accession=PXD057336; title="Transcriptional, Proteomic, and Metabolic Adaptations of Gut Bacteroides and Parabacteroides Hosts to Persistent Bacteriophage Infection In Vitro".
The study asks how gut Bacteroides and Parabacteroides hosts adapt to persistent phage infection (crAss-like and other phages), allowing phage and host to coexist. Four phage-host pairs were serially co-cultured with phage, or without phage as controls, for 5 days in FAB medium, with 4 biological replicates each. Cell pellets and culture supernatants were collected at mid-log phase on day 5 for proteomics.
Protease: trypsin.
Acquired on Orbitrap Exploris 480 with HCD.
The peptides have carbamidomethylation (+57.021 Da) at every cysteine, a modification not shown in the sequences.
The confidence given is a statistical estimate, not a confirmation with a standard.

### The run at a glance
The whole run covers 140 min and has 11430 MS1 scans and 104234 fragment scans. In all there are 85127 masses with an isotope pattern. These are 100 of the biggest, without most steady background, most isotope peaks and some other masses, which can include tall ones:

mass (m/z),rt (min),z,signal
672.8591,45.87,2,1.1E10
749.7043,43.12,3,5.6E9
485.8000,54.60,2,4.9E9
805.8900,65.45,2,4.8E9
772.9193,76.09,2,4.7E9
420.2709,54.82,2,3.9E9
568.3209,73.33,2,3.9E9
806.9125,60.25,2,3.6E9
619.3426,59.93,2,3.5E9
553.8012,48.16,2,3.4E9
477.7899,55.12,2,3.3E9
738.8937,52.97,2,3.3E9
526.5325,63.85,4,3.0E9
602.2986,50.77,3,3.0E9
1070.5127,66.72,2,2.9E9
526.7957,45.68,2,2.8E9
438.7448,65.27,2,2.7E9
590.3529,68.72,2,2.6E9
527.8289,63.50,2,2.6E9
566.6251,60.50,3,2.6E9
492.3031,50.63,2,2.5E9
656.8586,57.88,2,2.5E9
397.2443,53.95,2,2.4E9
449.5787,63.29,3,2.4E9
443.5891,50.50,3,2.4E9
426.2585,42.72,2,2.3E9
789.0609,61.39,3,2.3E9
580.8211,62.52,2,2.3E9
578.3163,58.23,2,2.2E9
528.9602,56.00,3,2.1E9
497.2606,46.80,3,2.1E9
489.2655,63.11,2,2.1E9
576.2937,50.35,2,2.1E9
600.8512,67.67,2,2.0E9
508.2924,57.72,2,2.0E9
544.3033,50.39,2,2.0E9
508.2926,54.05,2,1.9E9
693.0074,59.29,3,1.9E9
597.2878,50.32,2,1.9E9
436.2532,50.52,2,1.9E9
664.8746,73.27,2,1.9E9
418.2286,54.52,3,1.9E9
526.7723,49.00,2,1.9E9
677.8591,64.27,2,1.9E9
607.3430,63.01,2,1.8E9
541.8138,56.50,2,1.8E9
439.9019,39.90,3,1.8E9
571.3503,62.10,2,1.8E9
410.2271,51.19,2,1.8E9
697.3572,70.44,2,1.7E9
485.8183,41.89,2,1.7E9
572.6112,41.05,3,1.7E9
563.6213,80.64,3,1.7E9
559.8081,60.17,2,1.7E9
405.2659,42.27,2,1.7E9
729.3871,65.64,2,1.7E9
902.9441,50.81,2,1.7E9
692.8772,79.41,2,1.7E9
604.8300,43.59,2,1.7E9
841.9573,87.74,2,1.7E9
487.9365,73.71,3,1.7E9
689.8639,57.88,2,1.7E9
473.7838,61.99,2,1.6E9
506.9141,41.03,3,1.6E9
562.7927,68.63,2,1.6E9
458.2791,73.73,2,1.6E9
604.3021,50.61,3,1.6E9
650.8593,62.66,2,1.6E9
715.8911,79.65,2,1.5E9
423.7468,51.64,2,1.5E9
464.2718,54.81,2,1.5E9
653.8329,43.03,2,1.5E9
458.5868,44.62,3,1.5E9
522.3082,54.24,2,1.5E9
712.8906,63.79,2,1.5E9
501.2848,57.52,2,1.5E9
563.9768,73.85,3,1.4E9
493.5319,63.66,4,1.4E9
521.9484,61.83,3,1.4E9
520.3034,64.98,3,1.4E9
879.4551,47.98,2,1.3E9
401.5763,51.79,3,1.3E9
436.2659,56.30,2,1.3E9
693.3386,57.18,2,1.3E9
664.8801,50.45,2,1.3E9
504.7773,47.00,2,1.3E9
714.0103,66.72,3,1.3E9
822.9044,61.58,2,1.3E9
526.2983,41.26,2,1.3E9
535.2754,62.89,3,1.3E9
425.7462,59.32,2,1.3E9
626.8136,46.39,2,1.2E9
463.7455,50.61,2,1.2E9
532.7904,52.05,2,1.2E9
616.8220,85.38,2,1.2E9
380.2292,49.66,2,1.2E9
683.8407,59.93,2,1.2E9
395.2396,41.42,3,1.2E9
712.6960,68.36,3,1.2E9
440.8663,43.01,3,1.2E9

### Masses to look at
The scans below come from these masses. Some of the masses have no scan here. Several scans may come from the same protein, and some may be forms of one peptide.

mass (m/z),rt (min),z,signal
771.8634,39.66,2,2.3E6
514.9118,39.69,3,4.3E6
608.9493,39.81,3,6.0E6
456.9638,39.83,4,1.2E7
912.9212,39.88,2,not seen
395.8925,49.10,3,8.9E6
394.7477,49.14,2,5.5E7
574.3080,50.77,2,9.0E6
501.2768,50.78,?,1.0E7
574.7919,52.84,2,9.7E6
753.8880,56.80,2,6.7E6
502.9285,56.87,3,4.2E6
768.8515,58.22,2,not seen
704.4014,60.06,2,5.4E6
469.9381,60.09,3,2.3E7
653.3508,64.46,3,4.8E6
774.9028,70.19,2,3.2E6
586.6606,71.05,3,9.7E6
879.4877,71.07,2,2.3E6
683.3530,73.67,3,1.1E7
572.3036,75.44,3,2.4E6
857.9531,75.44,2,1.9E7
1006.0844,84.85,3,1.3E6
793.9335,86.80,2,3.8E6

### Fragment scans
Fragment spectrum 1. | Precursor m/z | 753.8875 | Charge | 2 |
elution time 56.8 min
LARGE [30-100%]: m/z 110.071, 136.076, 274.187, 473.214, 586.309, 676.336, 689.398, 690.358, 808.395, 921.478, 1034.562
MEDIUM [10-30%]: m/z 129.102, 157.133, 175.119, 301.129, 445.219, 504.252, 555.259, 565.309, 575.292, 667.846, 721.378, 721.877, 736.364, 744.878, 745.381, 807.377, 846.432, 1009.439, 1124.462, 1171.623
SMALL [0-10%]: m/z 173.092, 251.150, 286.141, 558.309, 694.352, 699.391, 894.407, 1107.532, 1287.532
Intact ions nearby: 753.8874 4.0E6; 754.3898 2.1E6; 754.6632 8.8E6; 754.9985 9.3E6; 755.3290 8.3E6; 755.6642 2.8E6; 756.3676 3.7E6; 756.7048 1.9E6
Leading candidate: TAYHILNEYVQR
Confidence: 99%
Protein: Pseudouridine synthase (rluD_1, A0A6N2S1Z3, Bacteroides intestinalis)
Annotation:
mz,ion
921.478,y7
1034.562,y8
136.076,imm(Y)
473.214,b4
110.071,imm(H)
808.395,y6
676.336,y5-H2O
1171.623,y9
667.846,y10 2+
175.119,y1
445.219,a4
745.381,p-NH3 2+
301.129,internal YH
744.878,p-H2O 2+
565.309,y4
251.150,internal HI
173.092,b2
694.352,y5
Probable second peptide in the scan: QVEGVGYNQYDDSMTASQNR/3 at m/z 754.66, with y4 504.252, y5 575.292, y7 807.377, y8 894.407, y9 1009.439, y10 1124.462, y11 1287.532

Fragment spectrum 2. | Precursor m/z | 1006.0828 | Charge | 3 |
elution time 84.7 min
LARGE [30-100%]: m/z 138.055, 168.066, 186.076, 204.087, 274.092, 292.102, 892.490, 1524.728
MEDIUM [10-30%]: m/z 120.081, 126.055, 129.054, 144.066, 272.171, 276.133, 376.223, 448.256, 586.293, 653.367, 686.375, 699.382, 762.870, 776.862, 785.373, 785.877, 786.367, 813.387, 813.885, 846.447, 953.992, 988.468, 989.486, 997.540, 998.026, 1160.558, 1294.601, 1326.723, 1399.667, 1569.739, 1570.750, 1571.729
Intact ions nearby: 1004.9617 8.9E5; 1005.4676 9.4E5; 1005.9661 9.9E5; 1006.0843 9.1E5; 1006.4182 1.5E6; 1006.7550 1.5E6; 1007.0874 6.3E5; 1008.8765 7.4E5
Leading candidate: none found

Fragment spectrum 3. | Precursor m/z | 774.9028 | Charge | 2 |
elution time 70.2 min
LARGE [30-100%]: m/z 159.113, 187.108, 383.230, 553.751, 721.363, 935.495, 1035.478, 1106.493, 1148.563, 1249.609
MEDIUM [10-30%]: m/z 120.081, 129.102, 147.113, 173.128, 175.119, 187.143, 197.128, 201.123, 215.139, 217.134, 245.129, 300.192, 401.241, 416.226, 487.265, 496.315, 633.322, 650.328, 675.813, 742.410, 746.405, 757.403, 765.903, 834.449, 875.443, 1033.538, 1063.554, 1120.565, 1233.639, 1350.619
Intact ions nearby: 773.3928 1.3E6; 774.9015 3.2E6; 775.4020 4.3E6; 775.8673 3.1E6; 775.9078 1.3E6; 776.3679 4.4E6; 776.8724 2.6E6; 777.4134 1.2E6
Leading candidate: SVITICELNAEATK
Confidence: 99%
Protein: Beta-xylosidase (xynB_6, A0A6N2WKL9, Bacteroides intestinalis)
Annotation:
mz,ion
1035.478,y9
1249.609,y11
187.108,b2
383.230,b4-H2O
1148.563,y10
159.113,a2
215.139,internal IT
129.102,y1-H2O
875.443,y8
401.241,b4
746.405,y7
187.143,internal IT-CO
765.903,p-H2O 2+
300.192,b3
147.113,y1
633.322,y6
197.128,internal IT-H2O
496.315,b5-H2O

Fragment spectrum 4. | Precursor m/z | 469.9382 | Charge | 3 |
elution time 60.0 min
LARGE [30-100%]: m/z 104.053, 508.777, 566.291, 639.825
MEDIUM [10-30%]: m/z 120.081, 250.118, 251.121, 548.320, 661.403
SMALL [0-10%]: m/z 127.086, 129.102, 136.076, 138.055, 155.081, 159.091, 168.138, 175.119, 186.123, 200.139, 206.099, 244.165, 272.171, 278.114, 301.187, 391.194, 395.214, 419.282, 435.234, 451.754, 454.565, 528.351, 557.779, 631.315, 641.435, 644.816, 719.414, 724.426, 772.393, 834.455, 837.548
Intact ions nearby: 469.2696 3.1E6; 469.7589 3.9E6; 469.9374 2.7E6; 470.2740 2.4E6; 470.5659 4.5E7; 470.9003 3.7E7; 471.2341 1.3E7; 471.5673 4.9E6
Leading candidate: GPWTEPVLVKPGK
Confidence: 90%
Protein: Beta-xylosidase (xynB_6, A0A6N2WKL9, Bacteroides intestinalis)
Annotation:
mz,ion
127.086,a2
129.102,y1-H2O
155.081,b2
301.187,y3
641.435,y6
419.282,y8 2+
159.091,imm(W)
837.548,y8
186.123,y2-H2O
528.351,y5

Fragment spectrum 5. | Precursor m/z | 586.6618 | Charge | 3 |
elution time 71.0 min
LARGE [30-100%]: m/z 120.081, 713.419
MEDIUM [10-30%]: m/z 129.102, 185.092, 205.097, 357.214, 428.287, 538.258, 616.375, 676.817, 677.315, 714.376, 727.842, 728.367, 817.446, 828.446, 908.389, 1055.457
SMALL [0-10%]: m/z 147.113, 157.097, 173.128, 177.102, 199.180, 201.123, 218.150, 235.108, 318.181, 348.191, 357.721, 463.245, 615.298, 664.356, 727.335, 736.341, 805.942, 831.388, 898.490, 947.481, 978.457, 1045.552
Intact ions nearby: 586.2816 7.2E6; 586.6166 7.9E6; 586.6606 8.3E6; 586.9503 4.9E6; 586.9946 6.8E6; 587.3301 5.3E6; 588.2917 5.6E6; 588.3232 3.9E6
Leading candidate: FGIIKEEIDPSTPIAK
Confidence: 99%
Protein: RagB/SusD family nutrient uptake outer membrane protein (DWX27_11155, A0A412P921, Bacteroides intestinalis)
Annotation:
mz,ion
120.081,imm(F)
713.419,y7
129.102,y1-H2O
357.214,y7 2+
205.097,b2
714.376,b13 2+
428.287,y4
817.446,b7
185.092,internal PS
828.446,y8
147.113,y1
218.150,y2
177.102,a2
1045.552,b9
318.181,b3
664.356,y12 2+
201.123,y2-NH3
157.097,internal PS-CO
Probable second peptide in the scan: FGVTPSIFGDASDCRK/3 at m/z 586.28, with y3 463.245, y6 736.341, y8 908.389, y9 1055.457

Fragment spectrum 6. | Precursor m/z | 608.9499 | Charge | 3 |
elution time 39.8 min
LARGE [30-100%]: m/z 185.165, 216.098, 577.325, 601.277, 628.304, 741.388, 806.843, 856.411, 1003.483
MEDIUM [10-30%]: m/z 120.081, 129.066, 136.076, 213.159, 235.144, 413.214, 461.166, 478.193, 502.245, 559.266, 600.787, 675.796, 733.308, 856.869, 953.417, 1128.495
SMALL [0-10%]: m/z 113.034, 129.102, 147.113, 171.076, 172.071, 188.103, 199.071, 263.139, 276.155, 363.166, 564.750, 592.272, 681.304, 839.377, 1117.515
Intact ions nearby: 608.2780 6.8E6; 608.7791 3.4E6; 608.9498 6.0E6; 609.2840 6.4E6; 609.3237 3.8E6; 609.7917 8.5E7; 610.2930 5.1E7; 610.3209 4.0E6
Leading candidate: IVFDGHEAHQTCEGPK
Confidence: 90%
Protein: Beta-xylosidase (xynB_6, A0A6N2WKL9, Bacteroides intestinalis)
Annotation:
mz,ion
806.843,y14 2+
185.165,a2
120.081,imm(F)
675.796,y12 2+
213.159,b2
733.308,y13 2+
147.113,y1
129.102,y1-H2O
1117.515,b10-NH3
Probable second peptide in the scan: TNFDLSQHEK/2 at m/z 609.79, with b2 216.098, y2 276.155, b3 363.166, y3 413.214, b4 478.193, y5 628.304, y6 741.388, y7 856.411, y8 1003.483

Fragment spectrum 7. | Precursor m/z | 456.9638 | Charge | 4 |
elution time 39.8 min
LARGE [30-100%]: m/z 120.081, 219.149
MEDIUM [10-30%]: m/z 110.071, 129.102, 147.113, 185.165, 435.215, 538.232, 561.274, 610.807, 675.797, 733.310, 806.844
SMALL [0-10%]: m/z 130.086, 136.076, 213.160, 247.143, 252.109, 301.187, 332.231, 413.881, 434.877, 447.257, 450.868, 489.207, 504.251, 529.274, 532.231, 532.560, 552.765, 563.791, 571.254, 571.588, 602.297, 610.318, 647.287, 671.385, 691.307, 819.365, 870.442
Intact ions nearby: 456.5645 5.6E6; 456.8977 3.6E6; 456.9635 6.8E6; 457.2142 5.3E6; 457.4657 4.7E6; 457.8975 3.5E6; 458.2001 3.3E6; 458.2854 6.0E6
The same neutral mass as scan 6, at another charge and at about the same time. Shared peaks include scan 6's b2, y1, y12 2+, y13 2+ and y14 2+.
Leading candidate: IVFDGHEAHQTCEGPK
Confidence: 99%
Protein: Beta-xylosidase (xynB_6, A0A6N2WKL9, Bacteroides intestinalis)
Annotation:
mz,ion
120.081,imm(F)
219.149,internal VF-CO
129.102,y1-H2O
733.310,y13 2+
185.165,a2
538.232,y14 3+
147.113,y1
675.797,y12 2+
806.844,y14 2+
435.215,b8 2+
110.071,imm(H)
130.086,y1-NH3
691.307,y6
301.187,y3
489.207,y13 3+
450.868,y12 3+
571.588,y15 3+ isotope
332.231,a3
247.143,internal VF
647.287,y11 2+
571.254,y15 3+
819.365,y7
213.160,b2

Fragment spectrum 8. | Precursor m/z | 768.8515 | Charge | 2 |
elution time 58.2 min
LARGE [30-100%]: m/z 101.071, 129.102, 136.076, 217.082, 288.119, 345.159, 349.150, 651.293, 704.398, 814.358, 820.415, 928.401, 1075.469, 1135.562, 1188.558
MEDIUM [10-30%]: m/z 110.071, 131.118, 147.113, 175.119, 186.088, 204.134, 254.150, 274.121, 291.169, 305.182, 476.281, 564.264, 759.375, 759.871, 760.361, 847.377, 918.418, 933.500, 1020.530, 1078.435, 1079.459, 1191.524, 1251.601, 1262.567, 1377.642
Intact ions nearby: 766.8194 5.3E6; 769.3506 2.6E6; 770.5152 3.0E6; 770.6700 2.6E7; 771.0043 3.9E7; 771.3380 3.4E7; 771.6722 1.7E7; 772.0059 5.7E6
Leading candidate: YGQIFNYSGSESGK
Confidence: 99%
Protein: RagB/SusD family nutrient uptake outer membrane protein (DWX27_11155, A0A412P921, Bacteroides intestinalis)
Annotation:
mz,ion
1075.469,y10
349.150,b3
928.401,y9
101.071,imm(Q)
136.076,imm(Y)
651.293,y7
1188.558,y11
129.102,y1-H2O
814.358,y8
564.264,y6
147.113,y1
204.134,y2
291.169,y3

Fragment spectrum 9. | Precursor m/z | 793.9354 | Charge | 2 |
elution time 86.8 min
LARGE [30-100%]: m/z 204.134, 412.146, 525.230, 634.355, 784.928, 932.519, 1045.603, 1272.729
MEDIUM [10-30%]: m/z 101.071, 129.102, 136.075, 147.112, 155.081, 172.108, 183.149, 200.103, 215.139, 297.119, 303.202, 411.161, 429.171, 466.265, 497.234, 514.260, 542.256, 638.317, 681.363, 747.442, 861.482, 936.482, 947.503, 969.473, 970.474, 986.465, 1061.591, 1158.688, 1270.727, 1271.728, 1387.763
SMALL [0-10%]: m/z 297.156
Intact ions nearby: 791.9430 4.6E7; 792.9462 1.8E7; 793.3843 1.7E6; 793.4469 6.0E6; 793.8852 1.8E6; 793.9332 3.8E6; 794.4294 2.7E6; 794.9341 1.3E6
Leading candidate: QANDLIANLPAYVGK
Confidence: 90%
Protein: RagB/SusD family nutrient uptake outer membrane protein (DWX27_11155, A0A412P921, Bacteroides intestinalis)
Annotation:
mz,ion
932.519,y9
634.355,y6
412.146,b4-NH3
1045.603,y10
784.928,p-H2O 2+
204.134,y2
525.230,b5-NH3
861.482,y8
200.103,b2
303.202,y3
411.161,b4-H2O
172.108,a2
542.256,b5
936.482,b9-NH3
747.442,y7
429.171,b4
638.317,b6-NH3
1387.763,y13
1158.688,y11
129.102,y1-H2O
466.265,y4
297.119,b3-NH3
101.071,a1
147.112,y1
136.075,imm(Y)
514.260,a5

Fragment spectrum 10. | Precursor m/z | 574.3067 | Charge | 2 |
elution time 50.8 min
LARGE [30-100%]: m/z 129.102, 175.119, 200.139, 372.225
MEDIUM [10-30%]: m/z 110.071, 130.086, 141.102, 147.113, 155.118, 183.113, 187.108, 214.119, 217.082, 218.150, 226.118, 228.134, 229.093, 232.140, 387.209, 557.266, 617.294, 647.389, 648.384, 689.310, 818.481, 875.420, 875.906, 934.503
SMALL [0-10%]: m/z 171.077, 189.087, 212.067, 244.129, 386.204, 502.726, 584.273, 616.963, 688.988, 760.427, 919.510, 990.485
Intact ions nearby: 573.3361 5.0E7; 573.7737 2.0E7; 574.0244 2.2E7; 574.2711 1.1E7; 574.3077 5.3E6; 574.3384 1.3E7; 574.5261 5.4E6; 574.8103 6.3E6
Leading candidate: NNTGIYIPQK
Confidence: 99%
Protein: RagB/SusD family nutrient uptake outer membrane protein (DWX27_11155, A0A412P921, Bacteroides intestinalis)
Annotation:
mz,ion
129.102,y1-H2O
372.225,y3
147.113,y1
130.086,y1-NH3
229.093,b2
818.481,y7
212.067,b2-NH3

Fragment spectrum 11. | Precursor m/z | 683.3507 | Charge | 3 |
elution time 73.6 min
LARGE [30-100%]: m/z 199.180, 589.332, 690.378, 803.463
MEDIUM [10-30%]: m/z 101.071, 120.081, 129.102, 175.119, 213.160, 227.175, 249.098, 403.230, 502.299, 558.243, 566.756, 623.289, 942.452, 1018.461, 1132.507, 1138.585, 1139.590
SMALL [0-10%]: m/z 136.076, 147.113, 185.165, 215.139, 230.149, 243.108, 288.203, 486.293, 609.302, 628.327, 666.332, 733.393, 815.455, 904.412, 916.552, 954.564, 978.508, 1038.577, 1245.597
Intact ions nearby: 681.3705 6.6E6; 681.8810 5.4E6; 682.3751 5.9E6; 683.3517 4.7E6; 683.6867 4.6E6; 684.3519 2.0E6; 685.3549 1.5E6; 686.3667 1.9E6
Leading candidate: none found

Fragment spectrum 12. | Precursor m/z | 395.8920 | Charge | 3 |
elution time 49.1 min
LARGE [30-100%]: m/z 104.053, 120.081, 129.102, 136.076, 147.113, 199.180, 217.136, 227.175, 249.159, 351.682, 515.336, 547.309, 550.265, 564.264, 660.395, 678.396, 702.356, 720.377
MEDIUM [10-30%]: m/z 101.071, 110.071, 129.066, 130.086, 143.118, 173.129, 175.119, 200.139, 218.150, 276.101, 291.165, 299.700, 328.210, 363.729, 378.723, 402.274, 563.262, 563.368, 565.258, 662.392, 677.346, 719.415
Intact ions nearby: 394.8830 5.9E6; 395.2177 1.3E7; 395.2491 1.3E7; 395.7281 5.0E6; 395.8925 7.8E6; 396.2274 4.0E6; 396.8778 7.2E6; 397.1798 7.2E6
Leading candidate: GSILLPGHTYK
Confidence: 60%
Protein: RagB/SusD family nutrient uptake outer membrane protein (DWX27_11155, A0A412P921, Bacteroides intestinalis), if the peptide is right
Annotation:
mz,ion
351.682,y6 2+
702.356,y6
129.102,y1-H2O
147.113,y1
136.076,imm(Y)
130.086,y1-NH3
110.071,imm(H)

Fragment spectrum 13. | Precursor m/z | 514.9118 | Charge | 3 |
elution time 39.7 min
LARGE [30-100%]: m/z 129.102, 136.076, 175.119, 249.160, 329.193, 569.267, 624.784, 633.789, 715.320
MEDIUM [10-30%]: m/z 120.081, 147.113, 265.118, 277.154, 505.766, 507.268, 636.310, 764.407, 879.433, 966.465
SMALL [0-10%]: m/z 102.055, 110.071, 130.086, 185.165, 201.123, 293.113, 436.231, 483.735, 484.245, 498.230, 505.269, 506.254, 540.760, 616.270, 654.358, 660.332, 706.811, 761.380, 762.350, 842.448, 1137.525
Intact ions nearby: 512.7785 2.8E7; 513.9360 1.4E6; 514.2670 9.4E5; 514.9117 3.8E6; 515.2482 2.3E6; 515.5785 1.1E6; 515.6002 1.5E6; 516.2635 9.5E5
Leading candidate: LYEGNSDKEANFR
Confidence: 99%
Protein: RagB/SusD family nutrient uptake outer membrane protein (DWX27_11155, A0A412P921, Bacteroides intestinalis)
Annotation:
mz,ion
136.076,imm(Y)
633.789,y11 2+
715.320,y12 2+
249.160,a2
569.267,y10 2+
624.784,y11-H2O 2+
175.119,y1
636.310,y5
507.268,y4
764.407,y6
966.465,y8
277.154,b2
879.433,y7
120.081,imm(F)
265.118,internal YE-CO
483.735,y8 2+
102.055,imm(E)
1137.525,y10
293.113,internal YE
436.231,y3
540.760,y9 2+
706.811,y12-NH3 2+

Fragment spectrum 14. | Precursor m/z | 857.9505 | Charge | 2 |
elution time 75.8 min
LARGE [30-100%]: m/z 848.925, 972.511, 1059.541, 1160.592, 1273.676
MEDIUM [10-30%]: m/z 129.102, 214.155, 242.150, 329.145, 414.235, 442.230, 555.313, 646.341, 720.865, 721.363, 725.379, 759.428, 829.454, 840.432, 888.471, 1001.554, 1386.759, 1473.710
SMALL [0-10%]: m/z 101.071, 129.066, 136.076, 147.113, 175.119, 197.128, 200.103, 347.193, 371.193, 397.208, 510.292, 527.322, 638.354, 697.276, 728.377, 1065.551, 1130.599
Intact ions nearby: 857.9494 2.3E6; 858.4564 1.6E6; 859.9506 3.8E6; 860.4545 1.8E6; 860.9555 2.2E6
Leading candidate: AGAELLTSPAELSNVSR
Confidence: 99%
Protein: RagB/SusD family nutrient uptake outer membrane protein (DWX27_11155, A0A412P921, Bacteroides intestinalis)
Annotation:
mz,ion
1160.592,y11
972.511,y9
1059.541,y10
1273.676,y12
442.230,b5
329.145,b4
555.313,b6
414.235,a5
1386.759,y13
725.379,b8-H2O
527.322,a6
200.103,b3
175.119,y1
129.066,b2
101.071,a2
371.193,internal GAEL
638.354,b7-H2O

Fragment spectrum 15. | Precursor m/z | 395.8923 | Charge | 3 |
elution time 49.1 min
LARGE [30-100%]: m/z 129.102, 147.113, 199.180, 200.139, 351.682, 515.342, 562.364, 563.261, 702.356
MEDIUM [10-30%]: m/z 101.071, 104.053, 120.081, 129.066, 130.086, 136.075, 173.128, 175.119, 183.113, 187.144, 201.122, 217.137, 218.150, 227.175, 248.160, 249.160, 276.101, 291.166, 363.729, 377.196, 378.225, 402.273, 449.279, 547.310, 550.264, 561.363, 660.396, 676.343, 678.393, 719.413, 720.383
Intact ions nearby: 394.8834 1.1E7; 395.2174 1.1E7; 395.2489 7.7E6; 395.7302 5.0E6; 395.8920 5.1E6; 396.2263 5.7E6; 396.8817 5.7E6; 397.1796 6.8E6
Leading candidate: GSILLPGHTYK
Confidence: 60%
Protein: RagB/SusD family nutrient uptake outer membrane protein (DWX27_11155, A0A412P921, Bacteroides intestinalis), if the peptide is right
Annotation:
mz,ion
702.356,y6
351.682,y6 2+
129.102,y1-H2O
147.113,y1
136.075,imm(Y)
130.086,y1-NH3

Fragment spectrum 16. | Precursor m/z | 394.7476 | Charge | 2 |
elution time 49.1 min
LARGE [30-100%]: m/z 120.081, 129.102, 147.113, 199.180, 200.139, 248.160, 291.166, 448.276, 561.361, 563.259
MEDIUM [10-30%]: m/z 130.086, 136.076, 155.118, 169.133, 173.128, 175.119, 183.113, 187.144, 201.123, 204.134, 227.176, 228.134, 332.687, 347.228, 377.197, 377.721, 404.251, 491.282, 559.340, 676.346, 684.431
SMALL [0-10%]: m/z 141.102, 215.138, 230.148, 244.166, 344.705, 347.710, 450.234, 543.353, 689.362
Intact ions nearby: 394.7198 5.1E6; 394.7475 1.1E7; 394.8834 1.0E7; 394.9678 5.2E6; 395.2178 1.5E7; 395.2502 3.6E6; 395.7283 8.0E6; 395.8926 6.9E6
Leading candidate: no peptide assigned

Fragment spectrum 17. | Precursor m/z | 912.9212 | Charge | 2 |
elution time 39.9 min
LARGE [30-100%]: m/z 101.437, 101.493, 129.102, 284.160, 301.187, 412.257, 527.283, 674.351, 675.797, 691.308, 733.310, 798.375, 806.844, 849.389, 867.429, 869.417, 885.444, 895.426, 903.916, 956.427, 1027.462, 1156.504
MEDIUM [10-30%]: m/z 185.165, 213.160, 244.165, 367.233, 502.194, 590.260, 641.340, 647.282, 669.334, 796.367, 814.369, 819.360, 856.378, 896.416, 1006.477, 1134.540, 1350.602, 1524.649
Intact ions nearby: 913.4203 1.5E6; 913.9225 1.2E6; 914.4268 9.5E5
Same neutral mass as scan 6, in a different charge state and at about the same time. Shared peaks include scan 6's b2, y12 2+, y13 2+ and y14 2+.
Leading candidate: IVFDGHEAHQTCEGPK
Confidence: 99%
Protein: Beta-xylosidase (xynB_6, A0A6N2WKL9, Bacteroides intestinalis)
Annotation:
mz,ion
675.797,y12 2+
806.844,y14 2+
903.916,p-H2O 2+
1027.462,y9
798.375,b7
956.427,y8
301.187,y3
1156.504,y10
129.102,y1-H2O
284.160,y3-NH3
733.310,y13 2+
869.417,b8
691.308,y6
213.160,b2
856.378,y15 2+
185.165,a2
819.360,y7
669.334,b6
647.282,y11 2+
1524.649,b13
244.165,y2
1006.477,b9
641.340,a6
1134.540,b10
590.260,y5

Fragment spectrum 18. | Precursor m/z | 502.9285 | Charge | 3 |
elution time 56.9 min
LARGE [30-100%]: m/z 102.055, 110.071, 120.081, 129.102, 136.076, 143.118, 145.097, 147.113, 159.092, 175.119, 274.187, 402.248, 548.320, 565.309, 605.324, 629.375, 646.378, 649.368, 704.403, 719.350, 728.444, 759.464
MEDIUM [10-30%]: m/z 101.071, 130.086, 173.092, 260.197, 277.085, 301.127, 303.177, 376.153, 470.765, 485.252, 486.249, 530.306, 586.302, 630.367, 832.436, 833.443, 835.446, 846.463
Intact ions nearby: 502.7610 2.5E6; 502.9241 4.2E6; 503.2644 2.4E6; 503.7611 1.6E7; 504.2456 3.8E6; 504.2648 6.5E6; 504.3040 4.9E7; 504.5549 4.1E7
The same neutral mass as scan 1, at another charge and at about the same time. The peaks in common include that scan's b2, y1 and y4.
Leading candidate: TAYHILNEYVQR
Confidence: 99%
Protein: Pseudouridine synthase (rluD_1, A0A6N2S1Z3, Bacteroides intestinalis)
Annotation:
mz,ion
136.076,imm(Y)
175.119,y1
110.071,imm(H)
402.248,y3
145.097,a2
565.309,y4
102.055,imm(E)
303.177,y2
173.092,b2
485.252,internal AYHI
586.302,b5
101.071,imm(Q)

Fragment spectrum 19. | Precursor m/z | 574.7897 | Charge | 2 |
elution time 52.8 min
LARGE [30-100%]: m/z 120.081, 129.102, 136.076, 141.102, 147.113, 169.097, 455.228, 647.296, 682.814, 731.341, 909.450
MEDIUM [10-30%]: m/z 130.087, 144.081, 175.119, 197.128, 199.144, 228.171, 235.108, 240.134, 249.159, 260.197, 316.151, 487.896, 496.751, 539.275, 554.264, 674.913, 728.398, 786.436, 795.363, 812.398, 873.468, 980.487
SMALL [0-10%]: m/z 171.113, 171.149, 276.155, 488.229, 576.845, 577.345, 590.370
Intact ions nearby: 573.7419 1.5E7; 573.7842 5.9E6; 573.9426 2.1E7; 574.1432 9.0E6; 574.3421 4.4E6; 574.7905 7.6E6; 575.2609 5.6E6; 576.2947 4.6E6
Leading candidate: APAPNFTATMK
Confidence: 99%
Protein: Beta-xylosidase (xynB_6, A0A6N2WKL9, Bacteroides intestinalis)
Annotation:
mz,ion
129.102,y1-H2O
169.097,b2
909.450,y8
141.102,a2
120.081,imm(F)
455.228,y8 2+
147.113,y1
980.487,y9
240.134,b3
130.087,y1-NH3
812.398,y7
795.363,y7-NH3
539.275,y10 2+

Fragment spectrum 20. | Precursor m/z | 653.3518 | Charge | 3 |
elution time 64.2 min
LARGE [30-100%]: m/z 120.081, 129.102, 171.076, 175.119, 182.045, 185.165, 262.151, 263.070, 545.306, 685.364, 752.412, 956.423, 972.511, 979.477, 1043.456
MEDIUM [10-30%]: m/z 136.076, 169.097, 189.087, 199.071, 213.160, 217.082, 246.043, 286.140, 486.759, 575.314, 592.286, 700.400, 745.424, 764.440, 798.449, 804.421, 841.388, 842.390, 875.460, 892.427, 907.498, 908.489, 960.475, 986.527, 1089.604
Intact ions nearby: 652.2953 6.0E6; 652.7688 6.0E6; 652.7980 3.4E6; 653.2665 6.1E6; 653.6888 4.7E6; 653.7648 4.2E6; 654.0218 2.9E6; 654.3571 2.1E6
Compared with scan 14, this peptide measures about 243.15 Da heavier. Shared peaks include scan 14's y1 and y9. Shifted by that mass: scan 14's b5 to 685.364 (b7 here), b6 to 798.449 (b8 here).
Leading candidate: SRAGAELLTSPAELSNVSR
Confidence: 90%
Protein: RagB/SusD family nutrient uptake outer membrane protein (DWX27_11155, A0A412P921, Bacteroides intestinalis)
Annotation:
mz,ion
972.511,y9
262.151,y2
175.119,y1
685.364,b7
486.759,y9 2+
804.421,y7
798.449,b8
875.460,y8
986.527,b10

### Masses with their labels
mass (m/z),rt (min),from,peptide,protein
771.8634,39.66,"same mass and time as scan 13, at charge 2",LYEGNSDKEANFR,RagB/SusD family nutrient uptake outer membrane protein (A0A412P921)
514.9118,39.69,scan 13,LYEGNSDKEANFR,RagB/SusD family nutrient uptake outer membrane protein (A0A412P921)
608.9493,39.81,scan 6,IVFDGHEAHQTCEGPK,Beta-xylosidase (A0A6N2WKL9)
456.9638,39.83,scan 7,IVFDGHEAHQTCEGPK,Beta-xylosidase (A0A6N2WKL9)
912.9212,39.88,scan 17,IVFDGHEAHQTCEGPK,Beta-xylosidase (A0A6N2WKL9)
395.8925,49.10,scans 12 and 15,GSILLPGHTYK (uncertain),"RagB/SusD family nutrient uptake outer membrane protein (A0A412P921), if the peptide is right"
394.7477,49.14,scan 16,unassigned,-
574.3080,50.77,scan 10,NNTGIYIPQK,RagB/SusD family nutrient uptake outer membrane protein (A0A412P921)
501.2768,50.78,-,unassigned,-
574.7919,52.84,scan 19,APAPNFTATMK,Beta-xylosidase (A0A6N2WKL9)
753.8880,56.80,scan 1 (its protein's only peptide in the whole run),TAYHILNEYVQR,Pseudouridine synthase (A0A6N2S1Z3) (rests on one peptide)
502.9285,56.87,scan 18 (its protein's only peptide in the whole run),TAYHILNEYVQR,Pseudouridine synthase (A0A6N2S1Z3) (rests on one peptide)
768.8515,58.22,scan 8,YGQIFNYSGSESGK,RagB/SusD family nutrient uptake outer membrane protein (A0A412P921)
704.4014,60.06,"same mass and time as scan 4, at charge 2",GPWTEPVLVKPGK,Beta-xylosidase (A0A6N2WKL9)
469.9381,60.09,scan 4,GPWTEPVLVKPGK,Beta-xylosidase (A0A6N2WKL9)
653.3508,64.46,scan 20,SRAGAELLTSPAELSNVSR,RagB/SusD family nutrient uptake outer membrane protein (A0A412P921)
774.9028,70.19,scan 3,SVITICELNAEATK,Beta-xylosidase (A0A6N2WKL9)
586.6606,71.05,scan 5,FGIIKEEIDPSTPIAK,RagB/SusD family nutrient uptake outer membrane protein (A0A412P921)
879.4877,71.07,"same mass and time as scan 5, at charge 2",FGIIKEEIDPSTPIAK,RagB/SusD family nutrient uptake outer membrane protein (A0A412P921)
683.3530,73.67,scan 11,unassigned,-
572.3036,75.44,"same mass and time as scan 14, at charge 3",AGAELLTSPAELSNVSR,RagB/SusD family nutrient uptake outer membrane protein (A0A412P921)
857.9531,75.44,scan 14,AGAELLTSPAELSNVSR,RagB/SusD family nutrient uptake outer membrane protein (A0A412P921)
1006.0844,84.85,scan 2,unassigned,-
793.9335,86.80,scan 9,QANDLIANLPAYVGK,RagB/SusD family nutrient uptake outer membrane protein (A0A412P921)

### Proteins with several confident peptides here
- Scans 3, 4, 6, 7, 17 and 19: 4 peptides of Beta-xylosidase (xynB_6, A0A6N2WKL9, Bacteroides intestinalis). These scans cover residues 143-155, 185-198, 205-220 and 402-412 of its 559 residues.
- Scans 5, 8, 9, 10, 13, 14 and 20: 7 peptides of RagB/SusD family nutrient uptake outer membrane protein (DWX27_11155, A0A412P921, Bacteroides intestinalis). These scans cover residues 89-98, 110-124, 226-239, 270-282, 394-409 and 541-559 of its 681 residues. Scans 12 and 15 may belong here too.